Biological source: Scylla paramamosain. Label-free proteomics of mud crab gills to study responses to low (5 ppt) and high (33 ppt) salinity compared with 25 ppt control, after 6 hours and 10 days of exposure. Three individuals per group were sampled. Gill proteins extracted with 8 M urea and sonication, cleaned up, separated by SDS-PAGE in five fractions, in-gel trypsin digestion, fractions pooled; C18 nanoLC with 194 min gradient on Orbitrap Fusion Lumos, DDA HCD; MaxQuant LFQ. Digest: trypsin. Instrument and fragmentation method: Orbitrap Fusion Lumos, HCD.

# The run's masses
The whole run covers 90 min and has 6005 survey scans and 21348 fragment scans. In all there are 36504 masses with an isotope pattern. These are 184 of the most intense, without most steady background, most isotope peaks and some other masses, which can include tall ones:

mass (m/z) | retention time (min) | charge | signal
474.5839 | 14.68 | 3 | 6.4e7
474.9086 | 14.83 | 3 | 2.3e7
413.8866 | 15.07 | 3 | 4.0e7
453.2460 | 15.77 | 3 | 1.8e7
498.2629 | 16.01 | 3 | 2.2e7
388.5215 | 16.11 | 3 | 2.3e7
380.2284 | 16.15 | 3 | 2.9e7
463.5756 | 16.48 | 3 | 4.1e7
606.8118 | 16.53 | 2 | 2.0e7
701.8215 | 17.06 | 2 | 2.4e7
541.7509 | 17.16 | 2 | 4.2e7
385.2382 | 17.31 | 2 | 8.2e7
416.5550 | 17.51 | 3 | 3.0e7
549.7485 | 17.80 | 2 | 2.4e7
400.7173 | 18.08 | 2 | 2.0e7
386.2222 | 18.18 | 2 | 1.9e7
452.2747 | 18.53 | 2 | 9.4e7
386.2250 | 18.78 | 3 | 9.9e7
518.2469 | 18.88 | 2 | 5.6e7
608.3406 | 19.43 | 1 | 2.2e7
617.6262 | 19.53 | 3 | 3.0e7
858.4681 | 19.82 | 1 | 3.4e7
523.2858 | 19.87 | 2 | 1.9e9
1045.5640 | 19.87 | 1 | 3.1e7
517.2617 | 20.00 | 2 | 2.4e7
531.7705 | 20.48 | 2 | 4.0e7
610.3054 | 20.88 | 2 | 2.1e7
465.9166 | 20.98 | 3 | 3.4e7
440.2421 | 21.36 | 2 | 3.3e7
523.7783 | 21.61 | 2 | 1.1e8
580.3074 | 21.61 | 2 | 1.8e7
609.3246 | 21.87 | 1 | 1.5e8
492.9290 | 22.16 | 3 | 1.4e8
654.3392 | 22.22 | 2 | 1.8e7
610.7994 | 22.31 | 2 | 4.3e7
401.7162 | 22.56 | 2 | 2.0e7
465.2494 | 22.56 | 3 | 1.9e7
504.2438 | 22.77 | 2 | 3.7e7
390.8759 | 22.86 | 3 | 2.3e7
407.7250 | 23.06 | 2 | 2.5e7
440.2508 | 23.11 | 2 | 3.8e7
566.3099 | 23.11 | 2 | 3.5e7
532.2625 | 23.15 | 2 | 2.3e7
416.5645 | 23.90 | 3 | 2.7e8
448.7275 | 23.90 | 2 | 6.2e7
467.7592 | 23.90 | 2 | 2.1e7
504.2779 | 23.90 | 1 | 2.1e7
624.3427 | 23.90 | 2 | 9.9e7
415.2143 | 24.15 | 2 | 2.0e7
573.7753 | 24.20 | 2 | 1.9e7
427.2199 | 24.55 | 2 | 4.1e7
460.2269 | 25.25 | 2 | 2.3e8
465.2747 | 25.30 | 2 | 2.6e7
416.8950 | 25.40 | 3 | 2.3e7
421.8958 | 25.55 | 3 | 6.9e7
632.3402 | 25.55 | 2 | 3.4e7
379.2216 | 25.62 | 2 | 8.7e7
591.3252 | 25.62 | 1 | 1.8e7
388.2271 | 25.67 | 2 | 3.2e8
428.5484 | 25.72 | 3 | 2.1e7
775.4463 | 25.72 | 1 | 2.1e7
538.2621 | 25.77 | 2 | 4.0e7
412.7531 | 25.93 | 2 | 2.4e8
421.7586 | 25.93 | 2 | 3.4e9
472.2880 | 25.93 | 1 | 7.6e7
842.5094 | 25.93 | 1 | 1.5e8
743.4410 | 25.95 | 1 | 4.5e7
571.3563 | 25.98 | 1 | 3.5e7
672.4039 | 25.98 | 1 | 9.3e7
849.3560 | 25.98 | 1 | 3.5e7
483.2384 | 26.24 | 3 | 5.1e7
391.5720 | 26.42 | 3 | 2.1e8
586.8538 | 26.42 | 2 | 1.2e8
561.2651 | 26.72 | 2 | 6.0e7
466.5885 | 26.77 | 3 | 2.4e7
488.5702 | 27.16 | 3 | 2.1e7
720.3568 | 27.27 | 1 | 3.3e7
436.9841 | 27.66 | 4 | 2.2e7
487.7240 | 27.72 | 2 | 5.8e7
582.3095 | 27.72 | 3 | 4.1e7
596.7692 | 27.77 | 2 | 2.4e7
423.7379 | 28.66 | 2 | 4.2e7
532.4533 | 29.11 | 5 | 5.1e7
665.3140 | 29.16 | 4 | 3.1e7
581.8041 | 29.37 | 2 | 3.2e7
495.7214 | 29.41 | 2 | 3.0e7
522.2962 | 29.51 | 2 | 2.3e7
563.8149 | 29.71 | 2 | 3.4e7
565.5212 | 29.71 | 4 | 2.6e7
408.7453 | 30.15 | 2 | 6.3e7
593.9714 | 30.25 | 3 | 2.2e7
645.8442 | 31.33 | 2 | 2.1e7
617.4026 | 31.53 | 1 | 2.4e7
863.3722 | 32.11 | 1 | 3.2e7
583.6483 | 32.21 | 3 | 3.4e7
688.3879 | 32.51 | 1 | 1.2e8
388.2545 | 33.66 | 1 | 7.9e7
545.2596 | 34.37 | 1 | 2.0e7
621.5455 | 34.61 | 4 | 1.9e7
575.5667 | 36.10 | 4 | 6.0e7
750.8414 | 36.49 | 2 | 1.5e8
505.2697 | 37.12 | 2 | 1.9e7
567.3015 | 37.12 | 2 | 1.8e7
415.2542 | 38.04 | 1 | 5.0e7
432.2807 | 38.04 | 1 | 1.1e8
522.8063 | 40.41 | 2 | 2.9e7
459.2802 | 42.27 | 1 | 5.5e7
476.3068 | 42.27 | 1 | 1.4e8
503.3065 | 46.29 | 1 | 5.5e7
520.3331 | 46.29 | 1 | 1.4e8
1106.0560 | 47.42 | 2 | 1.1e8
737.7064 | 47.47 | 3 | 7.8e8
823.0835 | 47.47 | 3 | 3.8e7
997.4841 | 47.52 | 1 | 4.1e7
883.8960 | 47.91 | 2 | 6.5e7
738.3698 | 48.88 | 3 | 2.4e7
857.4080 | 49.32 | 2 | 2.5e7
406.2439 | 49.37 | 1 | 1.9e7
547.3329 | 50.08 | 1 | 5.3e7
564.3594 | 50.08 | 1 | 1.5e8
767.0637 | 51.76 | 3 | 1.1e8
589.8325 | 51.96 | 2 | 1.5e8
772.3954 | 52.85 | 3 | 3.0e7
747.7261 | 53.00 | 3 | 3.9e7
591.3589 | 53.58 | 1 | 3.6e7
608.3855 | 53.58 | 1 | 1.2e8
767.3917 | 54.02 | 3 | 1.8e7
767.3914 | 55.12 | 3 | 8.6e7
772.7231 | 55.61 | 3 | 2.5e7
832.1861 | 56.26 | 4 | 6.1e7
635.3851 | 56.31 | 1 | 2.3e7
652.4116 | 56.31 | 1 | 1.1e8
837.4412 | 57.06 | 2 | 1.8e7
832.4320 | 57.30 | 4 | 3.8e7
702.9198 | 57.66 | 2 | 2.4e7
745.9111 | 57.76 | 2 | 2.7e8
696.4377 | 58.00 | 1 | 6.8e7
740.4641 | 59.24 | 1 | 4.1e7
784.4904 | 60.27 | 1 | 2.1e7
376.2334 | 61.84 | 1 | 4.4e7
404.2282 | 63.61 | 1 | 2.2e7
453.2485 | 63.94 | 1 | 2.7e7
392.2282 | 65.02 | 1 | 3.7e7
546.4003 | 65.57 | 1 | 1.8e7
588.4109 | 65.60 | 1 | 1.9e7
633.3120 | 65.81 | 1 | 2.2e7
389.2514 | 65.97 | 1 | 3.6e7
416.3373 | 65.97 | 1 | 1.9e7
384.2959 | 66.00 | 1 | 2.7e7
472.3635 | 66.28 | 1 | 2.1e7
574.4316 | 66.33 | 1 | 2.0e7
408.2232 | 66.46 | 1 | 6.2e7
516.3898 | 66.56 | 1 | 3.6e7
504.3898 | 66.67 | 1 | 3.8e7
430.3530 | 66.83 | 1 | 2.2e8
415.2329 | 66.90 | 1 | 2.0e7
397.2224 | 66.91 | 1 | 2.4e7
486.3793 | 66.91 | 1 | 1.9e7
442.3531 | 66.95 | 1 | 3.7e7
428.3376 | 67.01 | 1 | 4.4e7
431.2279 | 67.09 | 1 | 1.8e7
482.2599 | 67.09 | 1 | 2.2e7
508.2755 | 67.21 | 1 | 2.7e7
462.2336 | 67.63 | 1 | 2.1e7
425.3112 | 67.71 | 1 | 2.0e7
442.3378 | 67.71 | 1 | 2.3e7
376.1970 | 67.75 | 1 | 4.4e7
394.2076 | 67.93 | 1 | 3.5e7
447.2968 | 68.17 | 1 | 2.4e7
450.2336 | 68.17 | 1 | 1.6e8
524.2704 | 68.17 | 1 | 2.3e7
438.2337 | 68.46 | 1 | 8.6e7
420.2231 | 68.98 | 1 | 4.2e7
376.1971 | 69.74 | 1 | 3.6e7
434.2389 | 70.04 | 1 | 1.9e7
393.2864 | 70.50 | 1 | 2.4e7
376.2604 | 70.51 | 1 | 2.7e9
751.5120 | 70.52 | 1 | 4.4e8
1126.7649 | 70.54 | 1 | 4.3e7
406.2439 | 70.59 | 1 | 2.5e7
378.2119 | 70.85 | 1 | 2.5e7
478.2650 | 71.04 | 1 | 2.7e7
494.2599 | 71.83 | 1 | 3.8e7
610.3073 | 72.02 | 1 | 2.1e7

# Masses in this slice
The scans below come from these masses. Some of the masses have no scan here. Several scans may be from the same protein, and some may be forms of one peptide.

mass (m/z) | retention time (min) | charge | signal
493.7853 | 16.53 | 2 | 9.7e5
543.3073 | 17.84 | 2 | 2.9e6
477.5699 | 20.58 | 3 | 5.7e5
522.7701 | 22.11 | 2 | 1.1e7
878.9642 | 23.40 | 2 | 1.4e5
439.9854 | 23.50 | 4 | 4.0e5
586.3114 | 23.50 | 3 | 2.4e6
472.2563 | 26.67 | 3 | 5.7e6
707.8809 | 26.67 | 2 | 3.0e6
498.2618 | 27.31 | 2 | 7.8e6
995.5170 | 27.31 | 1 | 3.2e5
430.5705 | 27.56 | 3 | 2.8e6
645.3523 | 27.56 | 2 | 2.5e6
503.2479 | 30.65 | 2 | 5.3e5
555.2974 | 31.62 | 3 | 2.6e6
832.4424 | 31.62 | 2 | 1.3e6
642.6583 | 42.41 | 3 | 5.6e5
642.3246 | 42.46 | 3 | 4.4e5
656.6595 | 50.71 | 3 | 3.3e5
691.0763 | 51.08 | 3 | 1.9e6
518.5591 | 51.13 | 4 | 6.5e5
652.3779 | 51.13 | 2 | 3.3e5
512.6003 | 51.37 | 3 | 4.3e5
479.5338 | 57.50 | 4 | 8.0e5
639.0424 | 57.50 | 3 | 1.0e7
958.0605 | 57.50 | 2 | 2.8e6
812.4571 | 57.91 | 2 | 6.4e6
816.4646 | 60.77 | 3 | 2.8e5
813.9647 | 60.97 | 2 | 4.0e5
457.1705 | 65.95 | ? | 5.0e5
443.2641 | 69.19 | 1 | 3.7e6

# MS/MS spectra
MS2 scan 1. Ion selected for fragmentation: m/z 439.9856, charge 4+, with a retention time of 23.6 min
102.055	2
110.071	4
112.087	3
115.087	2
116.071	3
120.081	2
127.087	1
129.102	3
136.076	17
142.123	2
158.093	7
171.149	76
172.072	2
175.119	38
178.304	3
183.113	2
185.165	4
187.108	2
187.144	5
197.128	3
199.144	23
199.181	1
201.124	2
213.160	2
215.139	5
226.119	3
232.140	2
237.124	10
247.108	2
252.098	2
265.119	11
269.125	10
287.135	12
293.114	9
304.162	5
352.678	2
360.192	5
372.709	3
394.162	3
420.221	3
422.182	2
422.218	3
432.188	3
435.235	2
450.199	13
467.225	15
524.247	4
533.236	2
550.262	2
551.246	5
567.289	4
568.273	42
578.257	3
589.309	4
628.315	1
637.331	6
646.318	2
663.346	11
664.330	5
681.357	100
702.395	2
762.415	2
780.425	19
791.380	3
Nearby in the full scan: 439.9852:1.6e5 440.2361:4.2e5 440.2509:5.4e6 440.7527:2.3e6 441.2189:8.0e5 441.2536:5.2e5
Labelled peaks: 175.119 -> y1; 232.140 -> y2; 372.709 -> y6 2+; 158.093 -> y1-NH3; 628.315 -> y5-NH3; 102.055 -> Imm-E; 112.087 -> Imm-R-NH3
Candidates, best first:
- KLEEGIEVDVQREGR, 60%
Likely interfering peptide: VVLTYER, charge 2, m/z 440.25; its peaks: 199.144 -> b2; 304.162 -> y2; 467.225 -> y3; 568.273 -> y4; 681.357 -> y5; 780.425 -> y6

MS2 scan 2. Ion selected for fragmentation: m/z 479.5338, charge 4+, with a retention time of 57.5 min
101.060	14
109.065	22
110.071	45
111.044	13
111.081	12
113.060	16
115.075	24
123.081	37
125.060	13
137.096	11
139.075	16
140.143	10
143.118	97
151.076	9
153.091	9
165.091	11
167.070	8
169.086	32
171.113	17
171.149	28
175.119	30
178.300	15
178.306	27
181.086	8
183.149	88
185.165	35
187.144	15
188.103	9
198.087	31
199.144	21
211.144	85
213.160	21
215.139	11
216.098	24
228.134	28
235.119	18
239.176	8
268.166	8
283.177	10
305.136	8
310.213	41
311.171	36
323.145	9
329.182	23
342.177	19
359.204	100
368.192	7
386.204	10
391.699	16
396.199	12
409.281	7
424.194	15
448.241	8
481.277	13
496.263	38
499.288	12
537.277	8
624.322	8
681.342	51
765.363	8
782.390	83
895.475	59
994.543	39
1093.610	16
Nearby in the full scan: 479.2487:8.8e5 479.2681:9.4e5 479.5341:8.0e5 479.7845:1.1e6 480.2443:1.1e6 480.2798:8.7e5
Labelled peaks: 175.119 -> y1; 359.204 -> y3; 496.263 -> y4; 624.322 -> y5; 681.342 -> y6; 782.390 -> y7; 391.699 -> y7 2+; 895.475 -> y8; 448.241 -> y8 2+; 994.543 -> y9; 1093.610 -> y10; 171.113 -> b2; 499.288 -> b5; 342.177 -> y3-NH3; 765.363 -> y7-NH3; 481.277 -> b5-H2O; 143.118 -> a2; 171.149 -> int(VV-CO); 183.149 -> int(IP-CO); 185.165 -> int(LV-CO); 187.144 -> int(TI-CO); 188.103 -> int(NT-CO); 198.087 -> int(NT-H2O); 199.144 -> int(VV); 211.144 -> int(IP); 213.160 -> int(LV); 215.139 -> int(TI); 216.098 -> int(NT); 228.134 -> int(IN); 235.119 -> int(HP); 310.213 -> int(PLV); 311.171 -> int(INT-H2O); 323.145 -> int(GQH); 329.182 -> int(INT); 409.281 -> int(PLVV); 424.194 -> int(TGQH); 110.071 -> Imm-H
Candidates, best first:
- GIINTIPLVVLTGQHPSR, 99%

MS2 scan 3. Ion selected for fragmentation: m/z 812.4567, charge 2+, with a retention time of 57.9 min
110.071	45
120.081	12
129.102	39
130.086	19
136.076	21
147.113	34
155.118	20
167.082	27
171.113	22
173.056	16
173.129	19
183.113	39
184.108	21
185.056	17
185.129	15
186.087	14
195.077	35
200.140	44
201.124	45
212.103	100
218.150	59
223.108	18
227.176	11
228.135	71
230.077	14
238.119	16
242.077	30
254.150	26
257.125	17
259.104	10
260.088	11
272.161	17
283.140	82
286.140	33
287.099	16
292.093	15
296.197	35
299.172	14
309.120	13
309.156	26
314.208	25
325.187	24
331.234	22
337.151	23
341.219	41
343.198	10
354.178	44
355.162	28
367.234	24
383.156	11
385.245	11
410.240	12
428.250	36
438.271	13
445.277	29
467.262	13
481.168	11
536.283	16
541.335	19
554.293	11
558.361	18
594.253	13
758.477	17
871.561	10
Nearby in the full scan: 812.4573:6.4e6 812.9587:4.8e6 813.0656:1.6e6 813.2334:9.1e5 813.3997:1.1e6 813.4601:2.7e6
Labelled peaks: 147.113 -> y1; 218.150 -> y2; 331.234 -> y3; 445.277 -> y4; 558.361 -> y5; 758.477 -> y7; 871.561 -> y8; 171.113 -> b2; 286.140 -> b3; 129.102 -> y1-H2O; 130.086 -> y1-NH3; 200.140 -> y2-H2O; 201.124 -> y2-NH3; 314.208 -> y3-NH3; 428.250 -> y4-NH3; 541.335 -> y5-NH3; 383.156 -> b4-NH3; 594.253 -> b6-NH3; 254.150 -> int(ALS-H2O); 257.125 -> int(NAA); 272.161 -> int(ALS); 283.140 -> int(PNA); 287.099 -> int(GDN); 299.172 -> int(NIA); 341.219 -> int(LLN); 343.198 -> int(AALS); 354.178 -> int(PNAA); 385.245 -> int(ALSL); 467.262 -> int(PNAAL); 554.293 -> int(PNAALS)
Candidates, best first:
- IGDNPNAALSLLNIAK, 99%

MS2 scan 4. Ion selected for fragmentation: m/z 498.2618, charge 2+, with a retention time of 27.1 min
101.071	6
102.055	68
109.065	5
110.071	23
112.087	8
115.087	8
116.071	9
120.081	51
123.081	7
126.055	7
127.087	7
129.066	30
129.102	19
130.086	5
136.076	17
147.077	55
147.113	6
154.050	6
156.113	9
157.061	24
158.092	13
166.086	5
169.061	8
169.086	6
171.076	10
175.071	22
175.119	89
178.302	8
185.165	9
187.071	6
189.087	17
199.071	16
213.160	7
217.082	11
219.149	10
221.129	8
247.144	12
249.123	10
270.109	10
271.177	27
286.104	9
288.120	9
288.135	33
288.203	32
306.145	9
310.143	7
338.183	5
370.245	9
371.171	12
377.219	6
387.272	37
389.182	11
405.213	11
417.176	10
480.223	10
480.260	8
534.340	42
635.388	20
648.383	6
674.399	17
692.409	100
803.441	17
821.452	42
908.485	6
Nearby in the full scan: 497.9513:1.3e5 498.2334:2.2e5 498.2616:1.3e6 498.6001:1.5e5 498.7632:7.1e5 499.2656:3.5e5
Labelled peaks: 175.119 -> y1; 288.203 -> y2; 387.272 -> y3; 534.340 -> y4; 635.388 -> y5; 692.409 -> y6; 821.452 -> y7; 908.485 -> y8; 175.071 -> b2; 158.092 -> y1-NH3; 271.177 -> y2-NH3; 370.245 -> y3-NH3; 674.399 -> y6-H2O; 803.441 -> y7-H2O; 157.061 -> b2-H2O; 286.104 -> b3-H2O; 147.077 -> a2; 169.061 -> int(EG-H2O); 185.165 -> int(VI-CO); 187.071 -> int(EG); 189.087 -> int(SE-CO); 199.071 -> int(SE-H2O); 213.160 -> int(VI); 217.082 -> int(SE); 219.149 -> int(FV-CO); 221.129 -> int(TF-CO); 247.144 -> int(FV); 249.123 -> int(TF); 270.109 -> int(EGT-H2O); 288.120 -> int(EGT); 288.135 -> int(GTF-H2O); 306.145 -> int(GTF); 405.213 -> int(GTFV); 102.055 -> Imm-E; 112.087 -> Imm-R-NH3; 120.081 -> Imm-F
Candidates, best first:
- SSEGTFVIR, 99%

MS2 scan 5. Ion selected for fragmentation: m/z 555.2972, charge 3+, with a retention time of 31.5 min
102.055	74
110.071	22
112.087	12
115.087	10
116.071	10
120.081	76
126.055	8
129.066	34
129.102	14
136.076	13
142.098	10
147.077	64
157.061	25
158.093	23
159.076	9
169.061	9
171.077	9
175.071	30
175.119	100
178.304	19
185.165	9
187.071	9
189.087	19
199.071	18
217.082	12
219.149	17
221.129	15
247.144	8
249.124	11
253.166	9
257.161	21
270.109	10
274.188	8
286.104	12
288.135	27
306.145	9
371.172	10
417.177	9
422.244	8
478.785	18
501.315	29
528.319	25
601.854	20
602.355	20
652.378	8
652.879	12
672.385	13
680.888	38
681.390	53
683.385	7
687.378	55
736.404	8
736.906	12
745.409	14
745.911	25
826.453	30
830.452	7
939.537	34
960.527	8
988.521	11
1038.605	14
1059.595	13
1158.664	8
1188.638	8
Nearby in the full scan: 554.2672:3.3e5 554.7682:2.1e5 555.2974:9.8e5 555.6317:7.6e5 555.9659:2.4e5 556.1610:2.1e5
Labelled peaks: 175.119 -> y1; 274.188 -> y2; 501.315 -> y5; 687.378 -> y7; 422.244 -> y8 2+; 478.785 -> y9 2+; 528.319 -> y10 2+; 601.854 -> y11 2+; 652.378 -> y12 2+; 680.888 -> y13 2+; 745.409 -> y14 2+; 175.071 -> b2; 158.093 -> y1-NH3; 257.161 -> y2-NH3; 826.453 -> y8-NH3; 939.537 -> y9-NH3; 1038.605 -> y10-NH3; 736.404 -> y14-H2O 2+; 157.061 -> b2-H2O; 286.104 -> b3-H2O; 147.077 -> a2; 129.066 -> int(GA); 159.076 -> int(GT); 169.061 -> int(EG-H2O); 187.071 -> int(EG); 189.087 -> int(SE-CO); 199.071 -> int(SE-H2O); 217.082 -> int(SE); 219.149 -> int(FV-CO); 221.129 -> int(TF-CO); 247.144 -> int(FV); 249.124 -> int(TF); 288.135 -> int(GTF-H2O); 306.145 -> int(GTF); 102.055 -> Imm-E; 112.087 -> Imm-R-NH3; 120.081 -> Imm-F; 602.355 -> y11 2+ isotope; 652.879 -> y12 2+ isotope; 681.390 -> y13 2+ isotope; 736.906 -> y14-H2O 2+ isotope; 745.911 -> y14 2+ isotope
Candidates, best first:
- SSEGTFVIRGEGAVVR, 99%

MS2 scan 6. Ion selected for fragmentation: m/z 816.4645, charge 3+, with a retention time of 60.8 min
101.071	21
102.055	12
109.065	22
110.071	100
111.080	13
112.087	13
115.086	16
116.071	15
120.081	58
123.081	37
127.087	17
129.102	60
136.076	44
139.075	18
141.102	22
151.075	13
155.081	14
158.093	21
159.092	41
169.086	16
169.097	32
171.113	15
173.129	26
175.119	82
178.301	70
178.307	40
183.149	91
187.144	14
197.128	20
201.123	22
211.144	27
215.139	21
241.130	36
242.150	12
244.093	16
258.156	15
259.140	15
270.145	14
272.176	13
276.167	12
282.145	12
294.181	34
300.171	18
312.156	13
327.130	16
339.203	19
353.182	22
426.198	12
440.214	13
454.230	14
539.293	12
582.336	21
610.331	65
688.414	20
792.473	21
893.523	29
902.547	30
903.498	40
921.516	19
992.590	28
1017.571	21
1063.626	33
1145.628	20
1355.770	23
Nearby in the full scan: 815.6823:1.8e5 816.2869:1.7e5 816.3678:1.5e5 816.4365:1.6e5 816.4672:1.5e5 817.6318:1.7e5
Labelled peaks: 175.119 -> y1; 276.167 -> y2; 688.414 -> y5; 902.547 -> y7; 1017.571 -> y8; 1145.628 -> y9; 1355.770 -> y11; 258.156 -> b2; 539.293 -> b5; 610.331 -> b6; 921.516 -> b9; 158.093 -> y1-NH3; 259.140 -> y2-NH3; 241.130 -> b2-NH3; 903.498 -> b9-H2O; 582.336 -> a6; 893.523 -> a9; 282.145 -> int(PPS); 339.203 -> int(PIQ); 353.182 -> int(PPSA); 454.230 -> int(PIQD); 101.071 -> Imm-Q; 112.087 -> Imm-R-NH3; 159.092 -> Imm-W
Candidates, best first:
- TRPPSAPLTVAPIQDTLWILTR as its M+1 isotope, 99%

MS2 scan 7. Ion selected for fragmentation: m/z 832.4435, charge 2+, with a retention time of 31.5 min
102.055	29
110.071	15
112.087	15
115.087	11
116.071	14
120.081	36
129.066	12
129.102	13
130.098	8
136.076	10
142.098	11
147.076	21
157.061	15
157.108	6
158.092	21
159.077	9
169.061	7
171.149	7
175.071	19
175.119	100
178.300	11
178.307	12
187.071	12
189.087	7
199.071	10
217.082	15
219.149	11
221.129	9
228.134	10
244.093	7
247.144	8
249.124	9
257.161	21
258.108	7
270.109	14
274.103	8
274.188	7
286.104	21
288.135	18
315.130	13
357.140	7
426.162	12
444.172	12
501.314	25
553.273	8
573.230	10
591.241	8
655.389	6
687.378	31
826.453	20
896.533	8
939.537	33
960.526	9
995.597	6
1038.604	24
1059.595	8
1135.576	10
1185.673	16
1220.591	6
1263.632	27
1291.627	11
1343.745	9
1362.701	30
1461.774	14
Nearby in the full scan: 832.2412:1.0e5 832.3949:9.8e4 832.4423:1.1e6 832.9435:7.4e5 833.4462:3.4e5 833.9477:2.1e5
Same neutral mass as scan 5, at another charge and at about the same time. Recurring here: that scan's b2, y1, y2, y5 and y7.
Labelled peaks: 175.119 -> y1; 274.188 -> y2; 501.314 -> y5; 687.378 -> y7; 175.071 -> b2; 1220.591 -> b12; 1291.627 -> b13; 157.108 -> y1-H2O; 158.092 -> y1-NH3; 257.161 -> y2-NH3; 826.453 -> y8-NH3; 939.537 -> y9-NH3; 1038.604 -> y10-NH3; 1185.673 -> y11-NH3; 1343.745 -> y13-NH3; 157.061 -> b2-H2O; 286.104 -> b3-H2O; 444.172 -> b5-H2O; 591.241 -> b6-H2O; 147.076 -> a2; 1263.632 -> a13; 129.066 -> int(GA); 159.077 -> int(GT); 169.061 -> int(EG-H2O); 187.071 -> int(EG); 189.087 -> int(SE-CO); 199.071 -> int(SE-H2O); 217.082 -> int(SE); 219.149 -> int(FV-CO); 221.129 -> int(TF-CO); 228.134 -> int(GAV); 244.093 -> int(GEG); 247.144 -> int(FV); 249.124 -> int(TF); 258.108 -> int(EGA); 274.103 -> int(SEG); 315.130 -> int(GEGA); 102.055 -> Imm-E; 112.087 -> Imm-R-NH3; 120.081 -> Imm-F
Candidates, best first:
- SSEGTFVIRGEGAVVR, 90%

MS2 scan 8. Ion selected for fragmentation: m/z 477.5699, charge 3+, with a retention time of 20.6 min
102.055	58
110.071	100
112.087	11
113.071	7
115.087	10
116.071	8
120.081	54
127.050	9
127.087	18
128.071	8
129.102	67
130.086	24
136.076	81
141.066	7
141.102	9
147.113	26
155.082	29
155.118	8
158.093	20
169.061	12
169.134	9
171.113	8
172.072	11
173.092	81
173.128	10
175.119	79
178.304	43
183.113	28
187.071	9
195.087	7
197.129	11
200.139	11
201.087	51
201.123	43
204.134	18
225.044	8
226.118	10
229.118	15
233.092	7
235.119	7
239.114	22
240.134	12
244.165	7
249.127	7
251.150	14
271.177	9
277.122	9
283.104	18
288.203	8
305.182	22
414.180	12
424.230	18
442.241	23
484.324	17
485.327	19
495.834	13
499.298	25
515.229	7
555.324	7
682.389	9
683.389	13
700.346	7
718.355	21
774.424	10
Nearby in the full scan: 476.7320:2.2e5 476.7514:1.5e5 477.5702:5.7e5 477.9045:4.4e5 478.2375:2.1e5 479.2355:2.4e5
Labelled peaks: 147.113 -> y1; 204.134 -> y2; 305.182 -> y3; 442.241 -> y4; 555.324 -> y5; 718.355 -> y6; 201.087 -> b2; 129.102 -> y1-H2O; 130.086 -> y1-NH3; 424.230 -> y4-H2O; 700.346 -> y6-H2O; 173.092 -> a2; 414.180 -> int(M[+31.9898]IH); 515.229 -> int(M[+31.9898]IHT); 102.055 -> Imm-E; 110.071 -> Imm-H
Candidates, best first:
- AEVEGNIM[+31.9898]IHTGK, 90%

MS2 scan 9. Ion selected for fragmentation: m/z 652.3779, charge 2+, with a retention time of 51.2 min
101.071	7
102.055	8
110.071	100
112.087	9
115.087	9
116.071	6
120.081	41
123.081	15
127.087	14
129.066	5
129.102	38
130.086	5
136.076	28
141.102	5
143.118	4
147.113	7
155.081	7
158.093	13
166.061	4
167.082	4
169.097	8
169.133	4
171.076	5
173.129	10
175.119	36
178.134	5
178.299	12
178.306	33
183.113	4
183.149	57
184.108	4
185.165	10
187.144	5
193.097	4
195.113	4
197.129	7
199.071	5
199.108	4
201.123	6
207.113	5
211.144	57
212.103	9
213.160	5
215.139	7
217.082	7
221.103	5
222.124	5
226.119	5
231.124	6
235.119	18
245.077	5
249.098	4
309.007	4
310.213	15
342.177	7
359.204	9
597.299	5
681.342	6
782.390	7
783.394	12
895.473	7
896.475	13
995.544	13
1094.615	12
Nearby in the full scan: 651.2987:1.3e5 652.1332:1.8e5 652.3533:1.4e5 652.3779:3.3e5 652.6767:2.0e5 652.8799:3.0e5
Against scan 2, this peptide measures about 611.36 Da lighter. Shared peaks include scan 2's y1, y3, y6, y7 and y8.
Labelled peaks: 175.119 -> y1; 359.204 -> y3; 681.342 -> y6; 782.390 -> y7; 895.473 -> y8; 211.144 -> b2; 310.213 -> b3; 158.093 -> y1-NH3; 342.177 -> y3-NH3; 183.149 -> a2; 101.071 -> Imm-Q; 110.071 -> Imm-H; 112.087 -> Imm-R-NH3
Candidates, best first:
- PLVVLTGQHPSR, 99%

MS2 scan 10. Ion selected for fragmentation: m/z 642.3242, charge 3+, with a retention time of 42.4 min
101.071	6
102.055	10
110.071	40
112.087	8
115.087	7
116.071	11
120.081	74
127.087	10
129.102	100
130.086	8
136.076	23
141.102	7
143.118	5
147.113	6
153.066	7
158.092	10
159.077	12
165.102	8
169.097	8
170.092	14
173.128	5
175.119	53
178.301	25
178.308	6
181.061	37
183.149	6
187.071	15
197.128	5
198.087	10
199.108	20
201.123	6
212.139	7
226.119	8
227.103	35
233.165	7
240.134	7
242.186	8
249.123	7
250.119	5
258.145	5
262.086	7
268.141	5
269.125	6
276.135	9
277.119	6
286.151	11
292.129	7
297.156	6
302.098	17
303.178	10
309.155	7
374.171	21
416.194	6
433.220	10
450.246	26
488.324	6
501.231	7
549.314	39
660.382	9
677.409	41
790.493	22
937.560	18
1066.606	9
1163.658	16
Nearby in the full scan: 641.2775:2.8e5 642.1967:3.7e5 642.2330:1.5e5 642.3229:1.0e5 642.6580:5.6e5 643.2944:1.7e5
Labelled peaks: 175.119 -> y1; 303.178 -> y2; 450.246 -> y3; 549.314 -> y4; 677.409 -> y5; 790.493 -> y6; 937.560 -> y7; 1066.606 -> y8; 1163.658 -> y9; 262.086 -> b2; 158.092 -> y1-NH3; 286.151 -> y2-NH3; 433.220 -> y3-NH3; 660.382 -> y5-NH3; 198.087 -> b2-CH4SO; 302.098 -> int(GED); 374.171 -> int(PEF); 488.324 -> int(FLKV); 101.071 -> Imm-Q; 102.055 -> Imm-E; 112.087 -> Imm-R-NH3; 120.081 -> Imm-F
Candidates, best first:
- NM[+15.9949]KGEDAPEFLKVFQR, 99%

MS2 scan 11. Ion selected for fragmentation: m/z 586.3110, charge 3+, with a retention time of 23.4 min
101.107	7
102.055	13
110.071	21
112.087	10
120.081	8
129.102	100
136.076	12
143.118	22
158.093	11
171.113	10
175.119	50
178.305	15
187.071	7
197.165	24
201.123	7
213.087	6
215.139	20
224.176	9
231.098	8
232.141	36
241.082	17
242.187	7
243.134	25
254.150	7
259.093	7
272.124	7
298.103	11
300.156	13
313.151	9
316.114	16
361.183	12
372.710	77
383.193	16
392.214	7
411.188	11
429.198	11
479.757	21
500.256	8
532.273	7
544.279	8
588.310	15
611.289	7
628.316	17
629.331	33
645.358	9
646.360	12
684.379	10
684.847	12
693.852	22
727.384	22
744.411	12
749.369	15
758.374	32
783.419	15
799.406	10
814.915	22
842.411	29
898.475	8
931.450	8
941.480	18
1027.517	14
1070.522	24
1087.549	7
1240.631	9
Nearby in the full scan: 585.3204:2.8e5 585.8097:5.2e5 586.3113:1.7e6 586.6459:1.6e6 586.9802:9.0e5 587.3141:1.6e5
Labelled peaks: 175.119 -> y1; 232.141 -> y2; 361.183 -> y3; 744.411 -> y6; 372.710 -> y6 2+; 479.757 -> y8 2+; 1087.549 -> y9; 544.279 -> y9 2+; 629.331 -> y11 2+; 693.852 -> y12 2+; 758.374 -> y13 2+; 814.915 -> y14 2+; 242.187 -> b2; 1240.631 -> b11; 158.093 -> y1-NH3; 500.256 -> y4-NH3; 628.316 -> y5-NH3; 727.384 -> y6-NH3; 842.411 -> y7-NH3; 941.480 -> y8-NH3; 1070.522 -> y9-NH3; 684.847 -> y12-H2O 2+; 749.369 -> y13-H2O 2+; 224.176 -> b2-H2O; 101.107 -> a1; 143.118 -> int(GI-CO); 171.113 -> int(GI); 187.071 -> int(EG); 215.139 -> int(LE-CO); 231.098 -> int(EE-CO); 241.082 -> int(EE-H2O); 243.134 -> int(LE); 259.093 -> int(EE); 298.103 -> int(EEG-H2O); 300.156 -> int(EGI); 316.114 -> int(EEG); 429.198 -> int(LEEG); 102.055 -> Imm-E; 112.087 -> Imm-R-NH3
Candidates, best first:
- KLEEGIEVDVQREGR, 99%

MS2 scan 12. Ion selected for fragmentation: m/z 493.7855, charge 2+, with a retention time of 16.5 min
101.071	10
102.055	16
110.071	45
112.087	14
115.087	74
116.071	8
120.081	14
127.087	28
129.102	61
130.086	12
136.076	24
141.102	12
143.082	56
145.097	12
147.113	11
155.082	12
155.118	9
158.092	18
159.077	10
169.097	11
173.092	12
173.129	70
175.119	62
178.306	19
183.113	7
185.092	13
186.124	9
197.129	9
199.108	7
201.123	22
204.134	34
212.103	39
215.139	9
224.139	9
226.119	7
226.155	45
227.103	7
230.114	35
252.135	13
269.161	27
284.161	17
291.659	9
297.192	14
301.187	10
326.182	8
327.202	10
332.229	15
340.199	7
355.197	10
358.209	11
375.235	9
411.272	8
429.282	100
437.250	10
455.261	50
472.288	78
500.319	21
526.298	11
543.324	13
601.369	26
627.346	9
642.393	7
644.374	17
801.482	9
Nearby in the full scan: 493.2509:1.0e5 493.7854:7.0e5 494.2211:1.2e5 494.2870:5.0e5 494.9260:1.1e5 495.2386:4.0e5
Labelled peaks: 147.113 -> y1; 204.134 -> y2; 375.235 -> y3; 472.288 -> y4; 543.324 -> y5; 644.374 -> y6; 143.082 -> b2; 230.114 -> b3; 129.102 -> y1-H2O; 130.086 -> y1-NH3; 186.124 -> y2-H2O; 358.209 -> y3-NH3; 455.261 -> y4-NH3; 526.298 -> y5-NH3; 627.346 -> y6-NH3; 212.103 -> b3-H2O; 115.087 -> a2; 326.182 -> int(PK[+43.0058]G); 340.199 -> int(APK[+43.0058])
Candidates, best first:
- AASLTAPK[+43.0058]GK, 90%

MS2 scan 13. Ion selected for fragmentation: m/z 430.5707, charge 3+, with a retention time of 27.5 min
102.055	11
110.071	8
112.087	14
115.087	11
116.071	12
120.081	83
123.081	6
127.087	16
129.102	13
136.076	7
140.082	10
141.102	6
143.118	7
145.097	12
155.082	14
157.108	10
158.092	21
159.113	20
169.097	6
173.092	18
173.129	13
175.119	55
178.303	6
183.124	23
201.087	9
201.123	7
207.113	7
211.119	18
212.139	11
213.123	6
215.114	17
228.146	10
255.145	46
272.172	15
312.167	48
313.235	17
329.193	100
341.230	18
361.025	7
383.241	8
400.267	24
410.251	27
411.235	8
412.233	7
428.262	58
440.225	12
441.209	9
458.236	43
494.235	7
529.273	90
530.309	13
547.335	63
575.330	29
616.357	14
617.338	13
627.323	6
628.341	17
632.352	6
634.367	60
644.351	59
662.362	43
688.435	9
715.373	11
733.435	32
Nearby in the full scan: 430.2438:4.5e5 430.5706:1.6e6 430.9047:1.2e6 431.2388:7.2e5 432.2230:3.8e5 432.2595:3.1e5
Labelled peaks: 175.119 -> y1; 272.172 -> y2; 329.193 -> y3; 458.236 -> y4; 529.273 -> y5; 628.341 -> y6; 715.373 -> y7; 228.146 -> b2; 341.230 -> b3; 428.262 -> b4; 575.330 -> b5; 662.362 -> b6; 157.108 -> y1-H2O; 158.092 -> y1-NH3; 255.145 -> y2-NH3; 312.167 -> y3-NH3; 440.225 -> y4-H2O; 441.209 -> y4-NH3; 211.119 -> b2-NH3; 410.251 -> b4-H2O; 411.235 -> b4-NH3; 644.351 -> b6-H2O; 313.235 -> a3; 400.267 -> a4; 547.335 -> a5; 634.367 -> a6; 127.087 -> int(GP-CO); 155.082 -> int(GP); 173.092 -> int(AE-CO); 173.129 -> int(LS-CO); 201.087 -> int(AE); 201.123 -> int(LS); 102.055 -> Imm-E; 112.087 -> Imm-R-NH3; 120.081 -> Imm-F
Candidates, best first:
- RALSFSVAEGPR, 99%

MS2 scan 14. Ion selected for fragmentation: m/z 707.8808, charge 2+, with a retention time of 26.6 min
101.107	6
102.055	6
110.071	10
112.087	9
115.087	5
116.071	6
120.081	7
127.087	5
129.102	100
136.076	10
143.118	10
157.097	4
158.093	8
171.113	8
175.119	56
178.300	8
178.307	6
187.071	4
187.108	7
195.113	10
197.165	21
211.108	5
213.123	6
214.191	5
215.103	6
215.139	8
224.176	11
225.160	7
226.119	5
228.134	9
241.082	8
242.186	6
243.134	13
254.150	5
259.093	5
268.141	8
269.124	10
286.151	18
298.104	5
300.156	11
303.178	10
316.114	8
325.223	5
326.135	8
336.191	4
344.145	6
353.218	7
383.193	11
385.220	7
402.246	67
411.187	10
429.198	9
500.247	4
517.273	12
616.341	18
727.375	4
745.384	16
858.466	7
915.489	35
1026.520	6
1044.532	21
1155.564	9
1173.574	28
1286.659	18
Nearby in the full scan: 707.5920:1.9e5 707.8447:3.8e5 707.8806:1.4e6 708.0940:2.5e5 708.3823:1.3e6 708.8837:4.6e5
Relative to scan 11, the neutral mass is about 342.16 Da lighter. The peaks in common include that scan's b2 and y1. Shifted by that mass: scan 11's y6 to 402.246 (y3 here), y9 to 745.384 (y6 here).
Labelled peaks: 175.119 -> y1; 303.178 -> y2; 402.246 -> y3; 517.273 -> y4; 616.341 -> y5; 745.384 -> y6; 858.466 -> y7; 915.489 -> y8; 1044.532 -> y9; 1173.574 -> y10; 1286.659 -> y11; 242.186 -> b2; 158.093 -> y1-NH3; 286.151 -> y2-NH3; 385.220 -> y3-NH3; 500.247 -> y4-NH3; 727.375 -> y6-H2O; 1026.520 -> y9-H2O; 1155.564 -> y10-H2O; 224.176 -> b2-H2O; 225.160 -> b2-NH3; 353.218 -> b3-H2O; 101.107 -> a1; 214.191 -> a2; 143.118 -> int(GI-CO); 171.113 -> int(GI); 187.071 -> int(EG); 187.108 -> int(VD-CO); 215.103 -> int(VD); 215.139 -> int(LE-CO); 228.134 -> int(VQ); 241.082 -> int(EE-H2O); 243.134 -> int(LE); 259.093 -> int(EE); 298.104 -> int(EEG-H2O); 300.156 -> int(EGI); 316.114 -> int(EEG); 326.135 -> int(EVD-H2O); 344.145 -> int(EVD); 429.198 -> int(LEEG); 102.055 -> Imm-E; 112.087 -> Imm-R-NH3
Candidates, best first:
- KLEEGIEVDVQR, 99%

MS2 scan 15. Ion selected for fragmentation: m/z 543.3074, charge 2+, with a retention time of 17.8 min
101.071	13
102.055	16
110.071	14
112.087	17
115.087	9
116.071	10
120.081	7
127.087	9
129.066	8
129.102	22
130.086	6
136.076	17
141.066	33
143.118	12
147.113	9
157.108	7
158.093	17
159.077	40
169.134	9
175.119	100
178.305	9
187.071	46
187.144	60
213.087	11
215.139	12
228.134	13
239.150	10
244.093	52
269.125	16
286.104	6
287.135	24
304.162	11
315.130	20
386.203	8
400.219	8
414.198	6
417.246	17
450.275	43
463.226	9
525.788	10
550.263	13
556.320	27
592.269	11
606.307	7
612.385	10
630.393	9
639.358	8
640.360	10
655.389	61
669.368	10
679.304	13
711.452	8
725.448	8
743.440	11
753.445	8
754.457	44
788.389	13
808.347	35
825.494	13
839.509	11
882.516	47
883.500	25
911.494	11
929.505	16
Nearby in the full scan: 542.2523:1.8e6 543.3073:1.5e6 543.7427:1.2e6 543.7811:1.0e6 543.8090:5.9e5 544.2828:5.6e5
Labelled peaks: 175.119 -> y1; 304.162 -> y2; 417.246 -> y3; 450.275 -> y8 2+; 187.071 -> b2; 244.093 -> b3; 315.130 -> b4; 414.198 -> b5; 669.368 -> b7; 911.494 -> b9; 157.108 -> y1-H2O; 158.093 -> y1-NH3; 287.135 -> y2-NH3; 400.219 -> y3-NH3; 556.320 -> y4-NH3; 655.389 -> y5-NH3; 754.457 -> y6-NH3; 825.494 -> y7-NH3; 882.516 -> y8-NH3; 159.077 -> a2; 386.203 -> a5; 883.500 -> a9; 101.071 -> int(GA-CO); 129.066 -> int(GA); 228.134 -> int(GAV); 102.055 -> Imm-E; 112.087 -> Imm-R-NH3
Candidates, best first:
- GEGAVVRLER, 99%

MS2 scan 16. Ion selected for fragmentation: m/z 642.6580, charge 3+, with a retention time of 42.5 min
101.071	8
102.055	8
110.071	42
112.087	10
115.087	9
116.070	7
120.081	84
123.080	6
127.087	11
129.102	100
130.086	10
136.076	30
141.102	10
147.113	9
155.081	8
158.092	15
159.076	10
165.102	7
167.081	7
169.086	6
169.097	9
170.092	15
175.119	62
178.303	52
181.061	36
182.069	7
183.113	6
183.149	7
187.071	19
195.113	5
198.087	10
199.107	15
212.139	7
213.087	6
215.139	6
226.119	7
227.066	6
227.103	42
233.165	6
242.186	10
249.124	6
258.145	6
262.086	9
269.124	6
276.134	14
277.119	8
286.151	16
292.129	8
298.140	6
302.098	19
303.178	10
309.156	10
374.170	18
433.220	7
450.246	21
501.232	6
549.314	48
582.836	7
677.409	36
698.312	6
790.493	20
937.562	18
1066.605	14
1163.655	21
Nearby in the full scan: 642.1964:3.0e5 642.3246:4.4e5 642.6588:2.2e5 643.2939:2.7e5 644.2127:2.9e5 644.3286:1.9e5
Labelled peaks: 175.119 -> y1; 303.178 -> y2; 450.246 -> y3; 549.314 -> y4; 677.409 -> y5; 790.493 -> y6; 937.562 -> y7; 1066.605 -> y8; 1163.655 -> y9; 262.086 -> b2; 158.092 -> y1-NH3; 286.151 -> y2-NH3; 433.220 -> y3-NH3; 198.087 -> b2-CH4SO; 698.312 -> b7-CH4SO; 298.140 -> int(APE); 302.098 -> int(GED); 374.170 -> int(PEF); 101.071 -> Imm-Q; 102.055 -> Imm-E; 112.087 -> Imm-R-NH3; 120.081 -> Imm-F
Candidates, best first:
- NM[+15.9949]KGEDAPEFLKVFQR as its M+1 isotope, 99%

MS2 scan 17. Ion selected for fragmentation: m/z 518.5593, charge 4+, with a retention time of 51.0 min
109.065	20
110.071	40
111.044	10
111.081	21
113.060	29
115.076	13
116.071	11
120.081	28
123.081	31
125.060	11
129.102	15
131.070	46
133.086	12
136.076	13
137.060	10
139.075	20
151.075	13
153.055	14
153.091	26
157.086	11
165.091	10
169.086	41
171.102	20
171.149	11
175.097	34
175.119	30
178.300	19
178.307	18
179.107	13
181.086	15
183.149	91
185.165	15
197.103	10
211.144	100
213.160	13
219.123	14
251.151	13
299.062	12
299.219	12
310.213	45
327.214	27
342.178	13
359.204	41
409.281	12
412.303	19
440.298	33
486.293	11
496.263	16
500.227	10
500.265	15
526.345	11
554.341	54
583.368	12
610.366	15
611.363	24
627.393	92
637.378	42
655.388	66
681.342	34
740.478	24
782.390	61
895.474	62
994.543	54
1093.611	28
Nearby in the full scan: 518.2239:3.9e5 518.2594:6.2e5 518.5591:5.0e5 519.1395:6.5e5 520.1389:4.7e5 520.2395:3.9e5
Relative to scan 2, the neutral mass is about 156.10 Da heavier. The peaks in common include that scan's y1, y3, y4, y6, y7, y8, y9 and y10. Shifted by that mass: that scan's b2 to 327.214 (b3 here), b5 to 655.388 (b6 here).
Labelled peaks: 175.119 -> y1; 359.204 -> y3; 496.263 -> y4; 681.342 -> y6; 782.390 -> y7; 895.474 -> y8; 994.543 -> y9; 1093.611 -> y10; 327.214 -> b3; 440.298 -> b4; 554.341 -> b5; 655.388 -> b6; 342.178 -> y3-NH3; 171.102 -> y3-H2O 2+; 197.103 -> b2-NH3; 637.378 -> b6-H2O; 299.219 -> a3; 412.303 -> a4; 526.345 -> a5; 627.393 -> a6; 310.213 -> int(PLV); 409.281 -> int(PLVV); 110.071 -> Imm-H
Candidates, best first:
- RGIINTIPLVVLTGQHPSR, 99%

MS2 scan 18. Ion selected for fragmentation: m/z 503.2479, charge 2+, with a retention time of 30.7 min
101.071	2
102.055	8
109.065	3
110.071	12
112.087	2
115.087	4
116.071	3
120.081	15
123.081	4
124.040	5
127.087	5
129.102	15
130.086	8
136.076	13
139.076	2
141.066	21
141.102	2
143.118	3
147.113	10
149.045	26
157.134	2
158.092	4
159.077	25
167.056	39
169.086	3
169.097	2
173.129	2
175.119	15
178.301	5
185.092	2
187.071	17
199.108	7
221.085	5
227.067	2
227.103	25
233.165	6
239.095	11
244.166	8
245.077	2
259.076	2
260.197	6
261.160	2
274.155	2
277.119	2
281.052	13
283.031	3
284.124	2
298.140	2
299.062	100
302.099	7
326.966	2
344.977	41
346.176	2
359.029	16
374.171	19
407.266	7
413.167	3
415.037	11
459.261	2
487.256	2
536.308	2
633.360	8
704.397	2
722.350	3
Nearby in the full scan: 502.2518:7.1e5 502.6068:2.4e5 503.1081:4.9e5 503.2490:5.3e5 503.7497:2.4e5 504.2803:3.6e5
Labelled peaks: 147.113 -> y1; 260.197 -> y2; 407.266 -> y3; 536.308 -> y4; 633.360 -> y5; 704.397 -> y6; 187.071 -> b2; 302.099 -> b3; 129.102 -> y1-H2O; 130.086 -> y1-NH3; 159.077 -> a2; 102.055 -> Imm-E; 120.081 -> Imm-F
Candidates, best first:
- GEDAPEFLK, 99%

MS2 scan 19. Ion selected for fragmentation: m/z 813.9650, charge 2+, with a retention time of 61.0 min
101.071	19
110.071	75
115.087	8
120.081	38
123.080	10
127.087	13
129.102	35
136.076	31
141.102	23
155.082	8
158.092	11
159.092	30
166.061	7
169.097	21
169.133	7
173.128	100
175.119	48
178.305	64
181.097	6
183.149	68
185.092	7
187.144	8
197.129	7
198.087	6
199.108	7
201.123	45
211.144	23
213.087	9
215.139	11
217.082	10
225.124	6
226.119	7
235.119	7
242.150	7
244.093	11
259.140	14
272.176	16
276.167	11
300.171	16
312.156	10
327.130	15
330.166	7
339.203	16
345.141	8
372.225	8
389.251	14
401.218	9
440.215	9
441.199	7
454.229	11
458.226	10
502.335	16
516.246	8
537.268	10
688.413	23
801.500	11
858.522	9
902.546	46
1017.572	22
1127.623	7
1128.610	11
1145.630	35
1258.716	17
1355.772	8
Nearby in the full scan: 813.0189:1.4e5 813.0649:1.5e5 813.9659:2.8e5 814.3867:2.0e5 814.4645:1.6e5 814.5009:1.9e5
Labelled peaks: 175.119 -> y1; 276.167 -> y2; 389.251 -> y3; 502.335 -> y4; 688.413 -> y5; 801.500 -> y6; 902.546 -> y7; 1017.572 -> y8; 1145.630 -> y9; 1258.716 -> y10; 1355.772 -> y11; 201.123 -> b2; 158.092 -> y1-NH3; 259.140 -> y2-NH3; 372.225 -> y3-NH3; 1127.623 -> y9-H2O; 1128.610 -> y9-NH3; 173.128 -> a2; 312.156 -> int(DTL-H2O); 327.130 -> int(QDT-H2O); 330.166 -> int(DTL); 339.203 -> int(PIQ); 345.141 -> int(QDT); 401.218 -> int(TLW); 454.229 -> int(PIQD); 458.226 -> int(IQDT); 516.246 -> int(DTLW); 101.071 -> Imm-Q; 159.092 -> Imm-W
Candidates, best first:
- TVAPIQDTLWILTR, 99%

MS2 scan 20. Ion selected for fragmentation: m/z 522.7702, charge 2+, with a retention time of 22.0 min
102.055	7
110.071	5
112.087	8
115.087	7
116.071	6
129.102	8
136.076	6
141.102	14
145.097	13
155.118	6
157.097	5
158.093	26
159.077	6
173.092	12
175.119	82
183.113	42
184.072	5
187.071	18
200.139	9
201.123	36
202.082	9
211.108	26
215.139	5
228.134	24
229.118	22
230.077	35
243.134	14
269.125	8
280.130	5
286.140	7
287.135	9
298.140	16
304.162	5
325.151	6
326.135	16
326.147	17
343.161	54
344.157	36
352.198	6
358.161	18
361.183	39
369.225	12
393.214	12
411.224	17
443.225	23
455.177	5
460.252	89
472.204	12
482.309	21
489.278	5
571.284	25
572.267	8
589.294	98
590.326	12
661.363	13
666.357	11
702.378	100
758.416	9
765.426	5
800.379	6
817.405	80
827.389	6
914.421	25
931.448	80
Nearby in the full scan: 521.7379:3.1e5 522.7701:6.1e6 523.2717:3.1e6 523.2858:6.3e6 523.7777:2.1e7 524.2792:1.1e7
Labelled peaks: 175.119 -> y1; 304.162 -> y2; 361.183 -> y3; 460.252 -> y4; 589.294 -> y5; 702.378 -> y6; 817.405 -> y7; 931.448 -> y8; 228.134 -> b2; 343.161 -> b3; 158.093 -> y1-NH3; 287.135 -> y2-NH3; 344.157 -> y3-NH3; 443.225 -> y4-NH3; 571.284 -> y5-H2O; 572.267 -> y5-NH3; 800.379 -> y7-NH3; 914.421 -> y8-NH3; 211.108 -> b2-NH3; 325.151 -> b3-H2O; 326.135 -> b3-NH3; 200.139 -> a2; 129.102 -> int(VG-CO); 157.097 -> int(VG); 159.077 -> int(GE-CO); 187.071 -> int(GE); 201.123 -> int(DI-CO); 202.082 -> int(ND-CO); 215.139 -> int(IE-CO); 229.118 -> int(DI); 230.077 -> int(ND); 243.134 -> int(IE); 286.140 -> int(EVG); 358.161 -> int(DIE); 472.204 -> int(NDIE); 102.055 -> Imm-E; 112.087 -> Imm-R-NH3
Candidates, best first:
- INDIEVGER, 99%

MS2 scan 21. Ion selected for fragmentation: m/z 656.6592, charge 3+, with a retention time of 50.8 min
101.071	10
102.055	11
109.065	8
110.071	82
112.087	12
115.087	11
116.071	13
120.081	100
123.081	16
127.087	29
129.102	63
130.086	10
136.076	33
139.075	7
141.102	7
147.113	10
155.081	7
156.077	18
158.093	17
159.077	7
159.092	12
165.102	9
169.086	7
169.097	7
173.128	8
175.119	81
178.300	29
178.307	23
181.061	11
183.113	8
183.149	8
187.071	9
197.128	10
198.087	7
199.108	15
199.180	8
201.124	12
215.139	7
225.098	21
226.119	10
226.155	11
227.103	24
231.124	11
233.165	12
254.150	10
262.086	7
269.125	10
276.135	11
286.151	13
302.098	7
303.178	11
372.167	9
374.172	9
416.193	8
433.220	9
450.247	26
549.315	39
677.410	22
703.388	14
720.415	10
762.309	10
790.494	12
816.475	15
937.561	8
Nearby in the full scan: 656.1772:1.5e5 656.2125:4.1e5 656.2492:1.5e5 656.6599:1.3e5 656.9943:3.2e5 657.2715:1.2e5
Labelled peaks: no assignments
Candidates, best first: not identified

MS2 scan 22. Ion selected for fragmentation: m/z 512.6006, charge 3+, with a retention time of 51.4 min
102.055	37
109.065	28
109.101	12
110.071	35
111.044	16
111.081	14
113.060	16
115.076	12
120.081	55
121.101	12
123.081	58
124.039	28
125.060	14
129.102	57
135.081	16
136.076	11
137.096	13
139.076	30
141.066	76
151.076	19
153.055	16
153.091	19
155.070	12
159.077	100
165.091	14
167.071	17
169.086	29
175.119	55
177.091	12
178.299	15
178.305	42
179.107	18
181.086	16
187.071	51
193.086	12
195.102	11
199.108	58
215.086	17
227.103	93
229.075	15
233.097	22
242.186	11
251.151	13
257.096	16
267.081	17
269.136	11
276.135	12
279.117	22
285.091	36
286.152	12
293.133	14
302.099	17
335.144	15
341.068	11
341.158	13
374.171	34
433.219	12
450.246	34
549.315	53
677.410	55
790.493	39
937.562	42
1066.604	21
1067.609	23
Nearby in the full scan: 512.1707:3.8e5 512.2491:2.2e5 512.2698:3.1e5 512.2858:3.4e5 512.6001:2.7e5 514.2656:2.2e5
Relative to scan 18, this peptide measures about 530.30 Da heavier. The peaks in common include scan 18's b2 and b3. Moved by the same mass: that scan's y1 to 677.410 (y5 here), y2 to 790.493 (y6 here), y3 to 937.562 (y7 here), y4 to 1066.604 (y8 here).
Labelled peaks: 175.119 -> y1; 450.246 -> y3; 549.315 -> y4; 677.410 -> y5; 790.493 -> y6; 937.562 -> y7; 1066.604 -> y8; 187.071 -> b2; 302.099 -> b3; 286.152 -> y2-NH3; 433.219 -> y3-NH3; 159.077 -> a2; 374.171 -> int(PEF); 102.055 -> Imm-E; 120.081 -> Imm-F; 1067.609 -> y8 isotope
Candidates, best first:
- GEDAPEFLKVFQR, 99%

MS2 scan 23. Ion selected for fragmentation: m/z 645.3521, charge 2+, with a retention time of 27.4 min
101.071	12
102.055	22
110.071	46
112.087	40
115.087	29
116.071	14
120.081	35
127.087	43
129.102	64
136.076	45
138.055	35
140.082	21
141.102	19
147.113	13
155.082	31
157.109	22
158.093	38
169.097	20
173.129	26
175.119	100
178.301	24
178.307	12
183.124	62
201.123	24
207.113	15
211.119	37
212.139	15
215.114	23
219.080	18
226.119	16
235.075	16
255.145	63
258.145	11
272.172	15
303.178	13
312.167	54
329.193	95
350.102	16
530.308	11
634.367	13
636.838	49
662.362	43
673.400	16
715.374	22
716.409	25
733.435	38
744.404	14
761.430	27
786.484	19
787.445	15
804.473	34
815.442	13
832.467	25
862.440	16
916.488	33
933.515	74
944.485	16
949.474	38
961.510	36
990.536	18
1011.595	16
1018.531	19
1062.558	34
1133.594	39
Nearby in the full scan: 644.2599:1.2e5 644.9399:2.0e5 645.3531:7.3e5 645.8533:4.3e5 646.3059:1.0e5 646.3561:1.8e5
Same neutral mass as scan 13, at another charge and at about the same time. Recurring here: that scan's b6, y1, y2, y3 and y7.
Labelled peaks: 175.119 -> y1; 272.172 -> y2; 329.193 -> y3; 715.374 -> y7; 862.440 -> y8; 949.474 -> y9; 1062.558 -> y10; 1133.594 -> y11; 662.362 -> b6; 761.430 -> b7; 832.467 -> b8; 961.510 -> b9; 1018.531 -> b10; 157.109 -> y1-H2O; 158.093 -> y1-NH3; 255.145 -> y2-NH3; 312.167 -> y3-NH3; 211.119 -> b2-NH3; 744.404 -> b7-NH3; 815.442 -> b8-NH3; 944.485 -> b9-NH3; 634.367 -> a6; 733.435 -> a7; 804.473 -> a8; 933.515 -> a9; 990.536 -> a10; 636.838 -> prec-NH3 2+; 127.087 -> int(GP-CO); 155.082 -> int(GP); 173.129 -> int(LS-CO); 201.123 -> int(LS); 258.145 -> int(SVA); 102.055 -> Imm-E; 112.087 -> Imm-R-NH3; 120.081 -> Imm-F
Candidates, best first:
- RALSFSVAEGPR, 99%

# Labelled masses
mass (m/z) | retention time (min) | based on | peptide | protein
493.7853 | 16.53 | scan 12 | AASLTAPK[+43.0058]GK | Clotting protein (A0A3G1VUM8)
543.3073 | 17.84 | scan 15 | GEGAVVRLER | Clotting protein (A0A3G1VUM8)
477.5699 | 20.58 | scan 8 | AEVEGNIM[+31.9898]IHTGK | Clotting protein (A0A3G1VUM8)
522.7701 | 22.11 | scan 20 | INDIEVGER | Clotting protein (A0A3G1VUM8)
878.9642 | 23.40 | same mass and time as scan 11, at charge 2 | KLEEGIEVDVQREGR | Clotting protein (A0A3G1VUM8)
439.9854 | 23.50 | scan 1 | KLEEGIEVDVQREGR (uncertain) | Clotting protein (A0A3G1VUM8), if the peptide is right
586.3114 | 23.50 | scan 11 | KLEEGIEVDVQREGR | Clotting protein (A0A3G1VUM8)
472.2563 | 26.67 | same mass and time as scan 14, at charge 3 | KLEEGIEVDVQR | Clotting protein (A0A3G1VUM8)
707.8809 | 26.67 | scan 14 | KLEEGIEVDVQR | Clotting protein (A0A3G1VUM8)
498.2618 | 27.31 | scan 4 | SSEGTFVIR | Clotting protein (A0A3G1VUM8)
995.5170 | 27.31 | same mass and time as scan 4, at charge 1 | SSEGTFVIR | Clotting protein (A0A3G1VUM8)
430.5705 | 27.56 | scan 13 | RALSFSVAEGPR | Clotting protein (A0A3G1VUM8)
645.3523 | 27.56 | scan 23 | RALSFSVAEGPR | Clotting protein (A0A3G1VUM8)
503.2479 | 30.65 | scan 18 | GEDAPEFLK | Clotting protein (A0A3G1VUM8)
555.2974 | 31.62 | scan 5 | SSEGTFVIRGEGAVVR | Clotting protein (A0A3G1VUM8)
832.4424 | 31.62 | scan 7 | SSEGTFVIRGEGAVVR | Clotting protein (A0A3G1VUM8)
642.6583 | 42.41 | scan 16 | NM[+15.9949]KGEDAPEFLKVFQR as its M+1 isotope | Clotting protein (A0A3G1VUM8)
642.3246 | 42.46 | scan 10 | NM[+15.9949]KGEDAPEFLKVFQR | Clotting protein (A0A3G1VUM8)
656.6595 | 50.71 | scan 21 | unknown | -
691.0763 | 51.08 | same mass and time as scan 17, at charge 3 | RGIINTIPLVVLTGQHPSR | Clotting protein (A0A3G1VUM8)
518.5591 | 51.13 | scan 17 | RGIINTIPLVVLTGQHPSR | Clotting protein (A0A3G1VUM8)
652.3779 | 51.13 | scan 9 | PLVVLTGQHPSR | Clotting protein (A0A3G1VUM8)
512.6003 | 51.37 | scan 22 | GEDAPEFLKVFQR | Clotting protein (A0A3G1VUM8)
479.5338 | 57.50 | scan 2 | GIINTIPLVVLTGQHPSR | Clotting protein (A0A3G1VUM8)
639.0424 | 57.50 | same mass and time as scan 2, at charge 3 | GIINTIPLVVLTGQHPSR | Clotting protein (A0A3G1VUM8)
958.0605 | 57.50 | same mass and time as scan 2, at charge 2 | GIINTIPLVVLTGQHPSR | Clotting protein (A0A3G1VUM8)
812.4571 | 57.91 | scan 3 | IGDNPNAALSLLNIAK | Clotting protein (A0A3G1VUM8)
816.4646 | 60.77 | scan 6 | TRPPSAPLTVAPIQDTLWILTR as its M+1 isotope | Clotting protein (A0A3G1VUM8)
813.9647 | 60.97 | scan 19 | TVAPIQDTLWILTR | Clotting protein (A0A3G1VUM8)
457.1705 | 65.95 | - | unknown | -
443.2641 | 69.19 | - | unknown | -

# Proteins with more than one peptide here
- Scans 2, 3, 4, 5, 6, 7, 8, 9, 10, 11, 12, 13, 14, 15, 16, 17, 18, 19, 20, 22 and 23: 18 peptides of Clotting protein (A0A3G1VUM8). These scans cover residues 67-75, 132-150, 184-208, 222-243, 272-303, 338-349, 383-398 and 486-501 of its 1537 residues. Scan 1 may belong here too.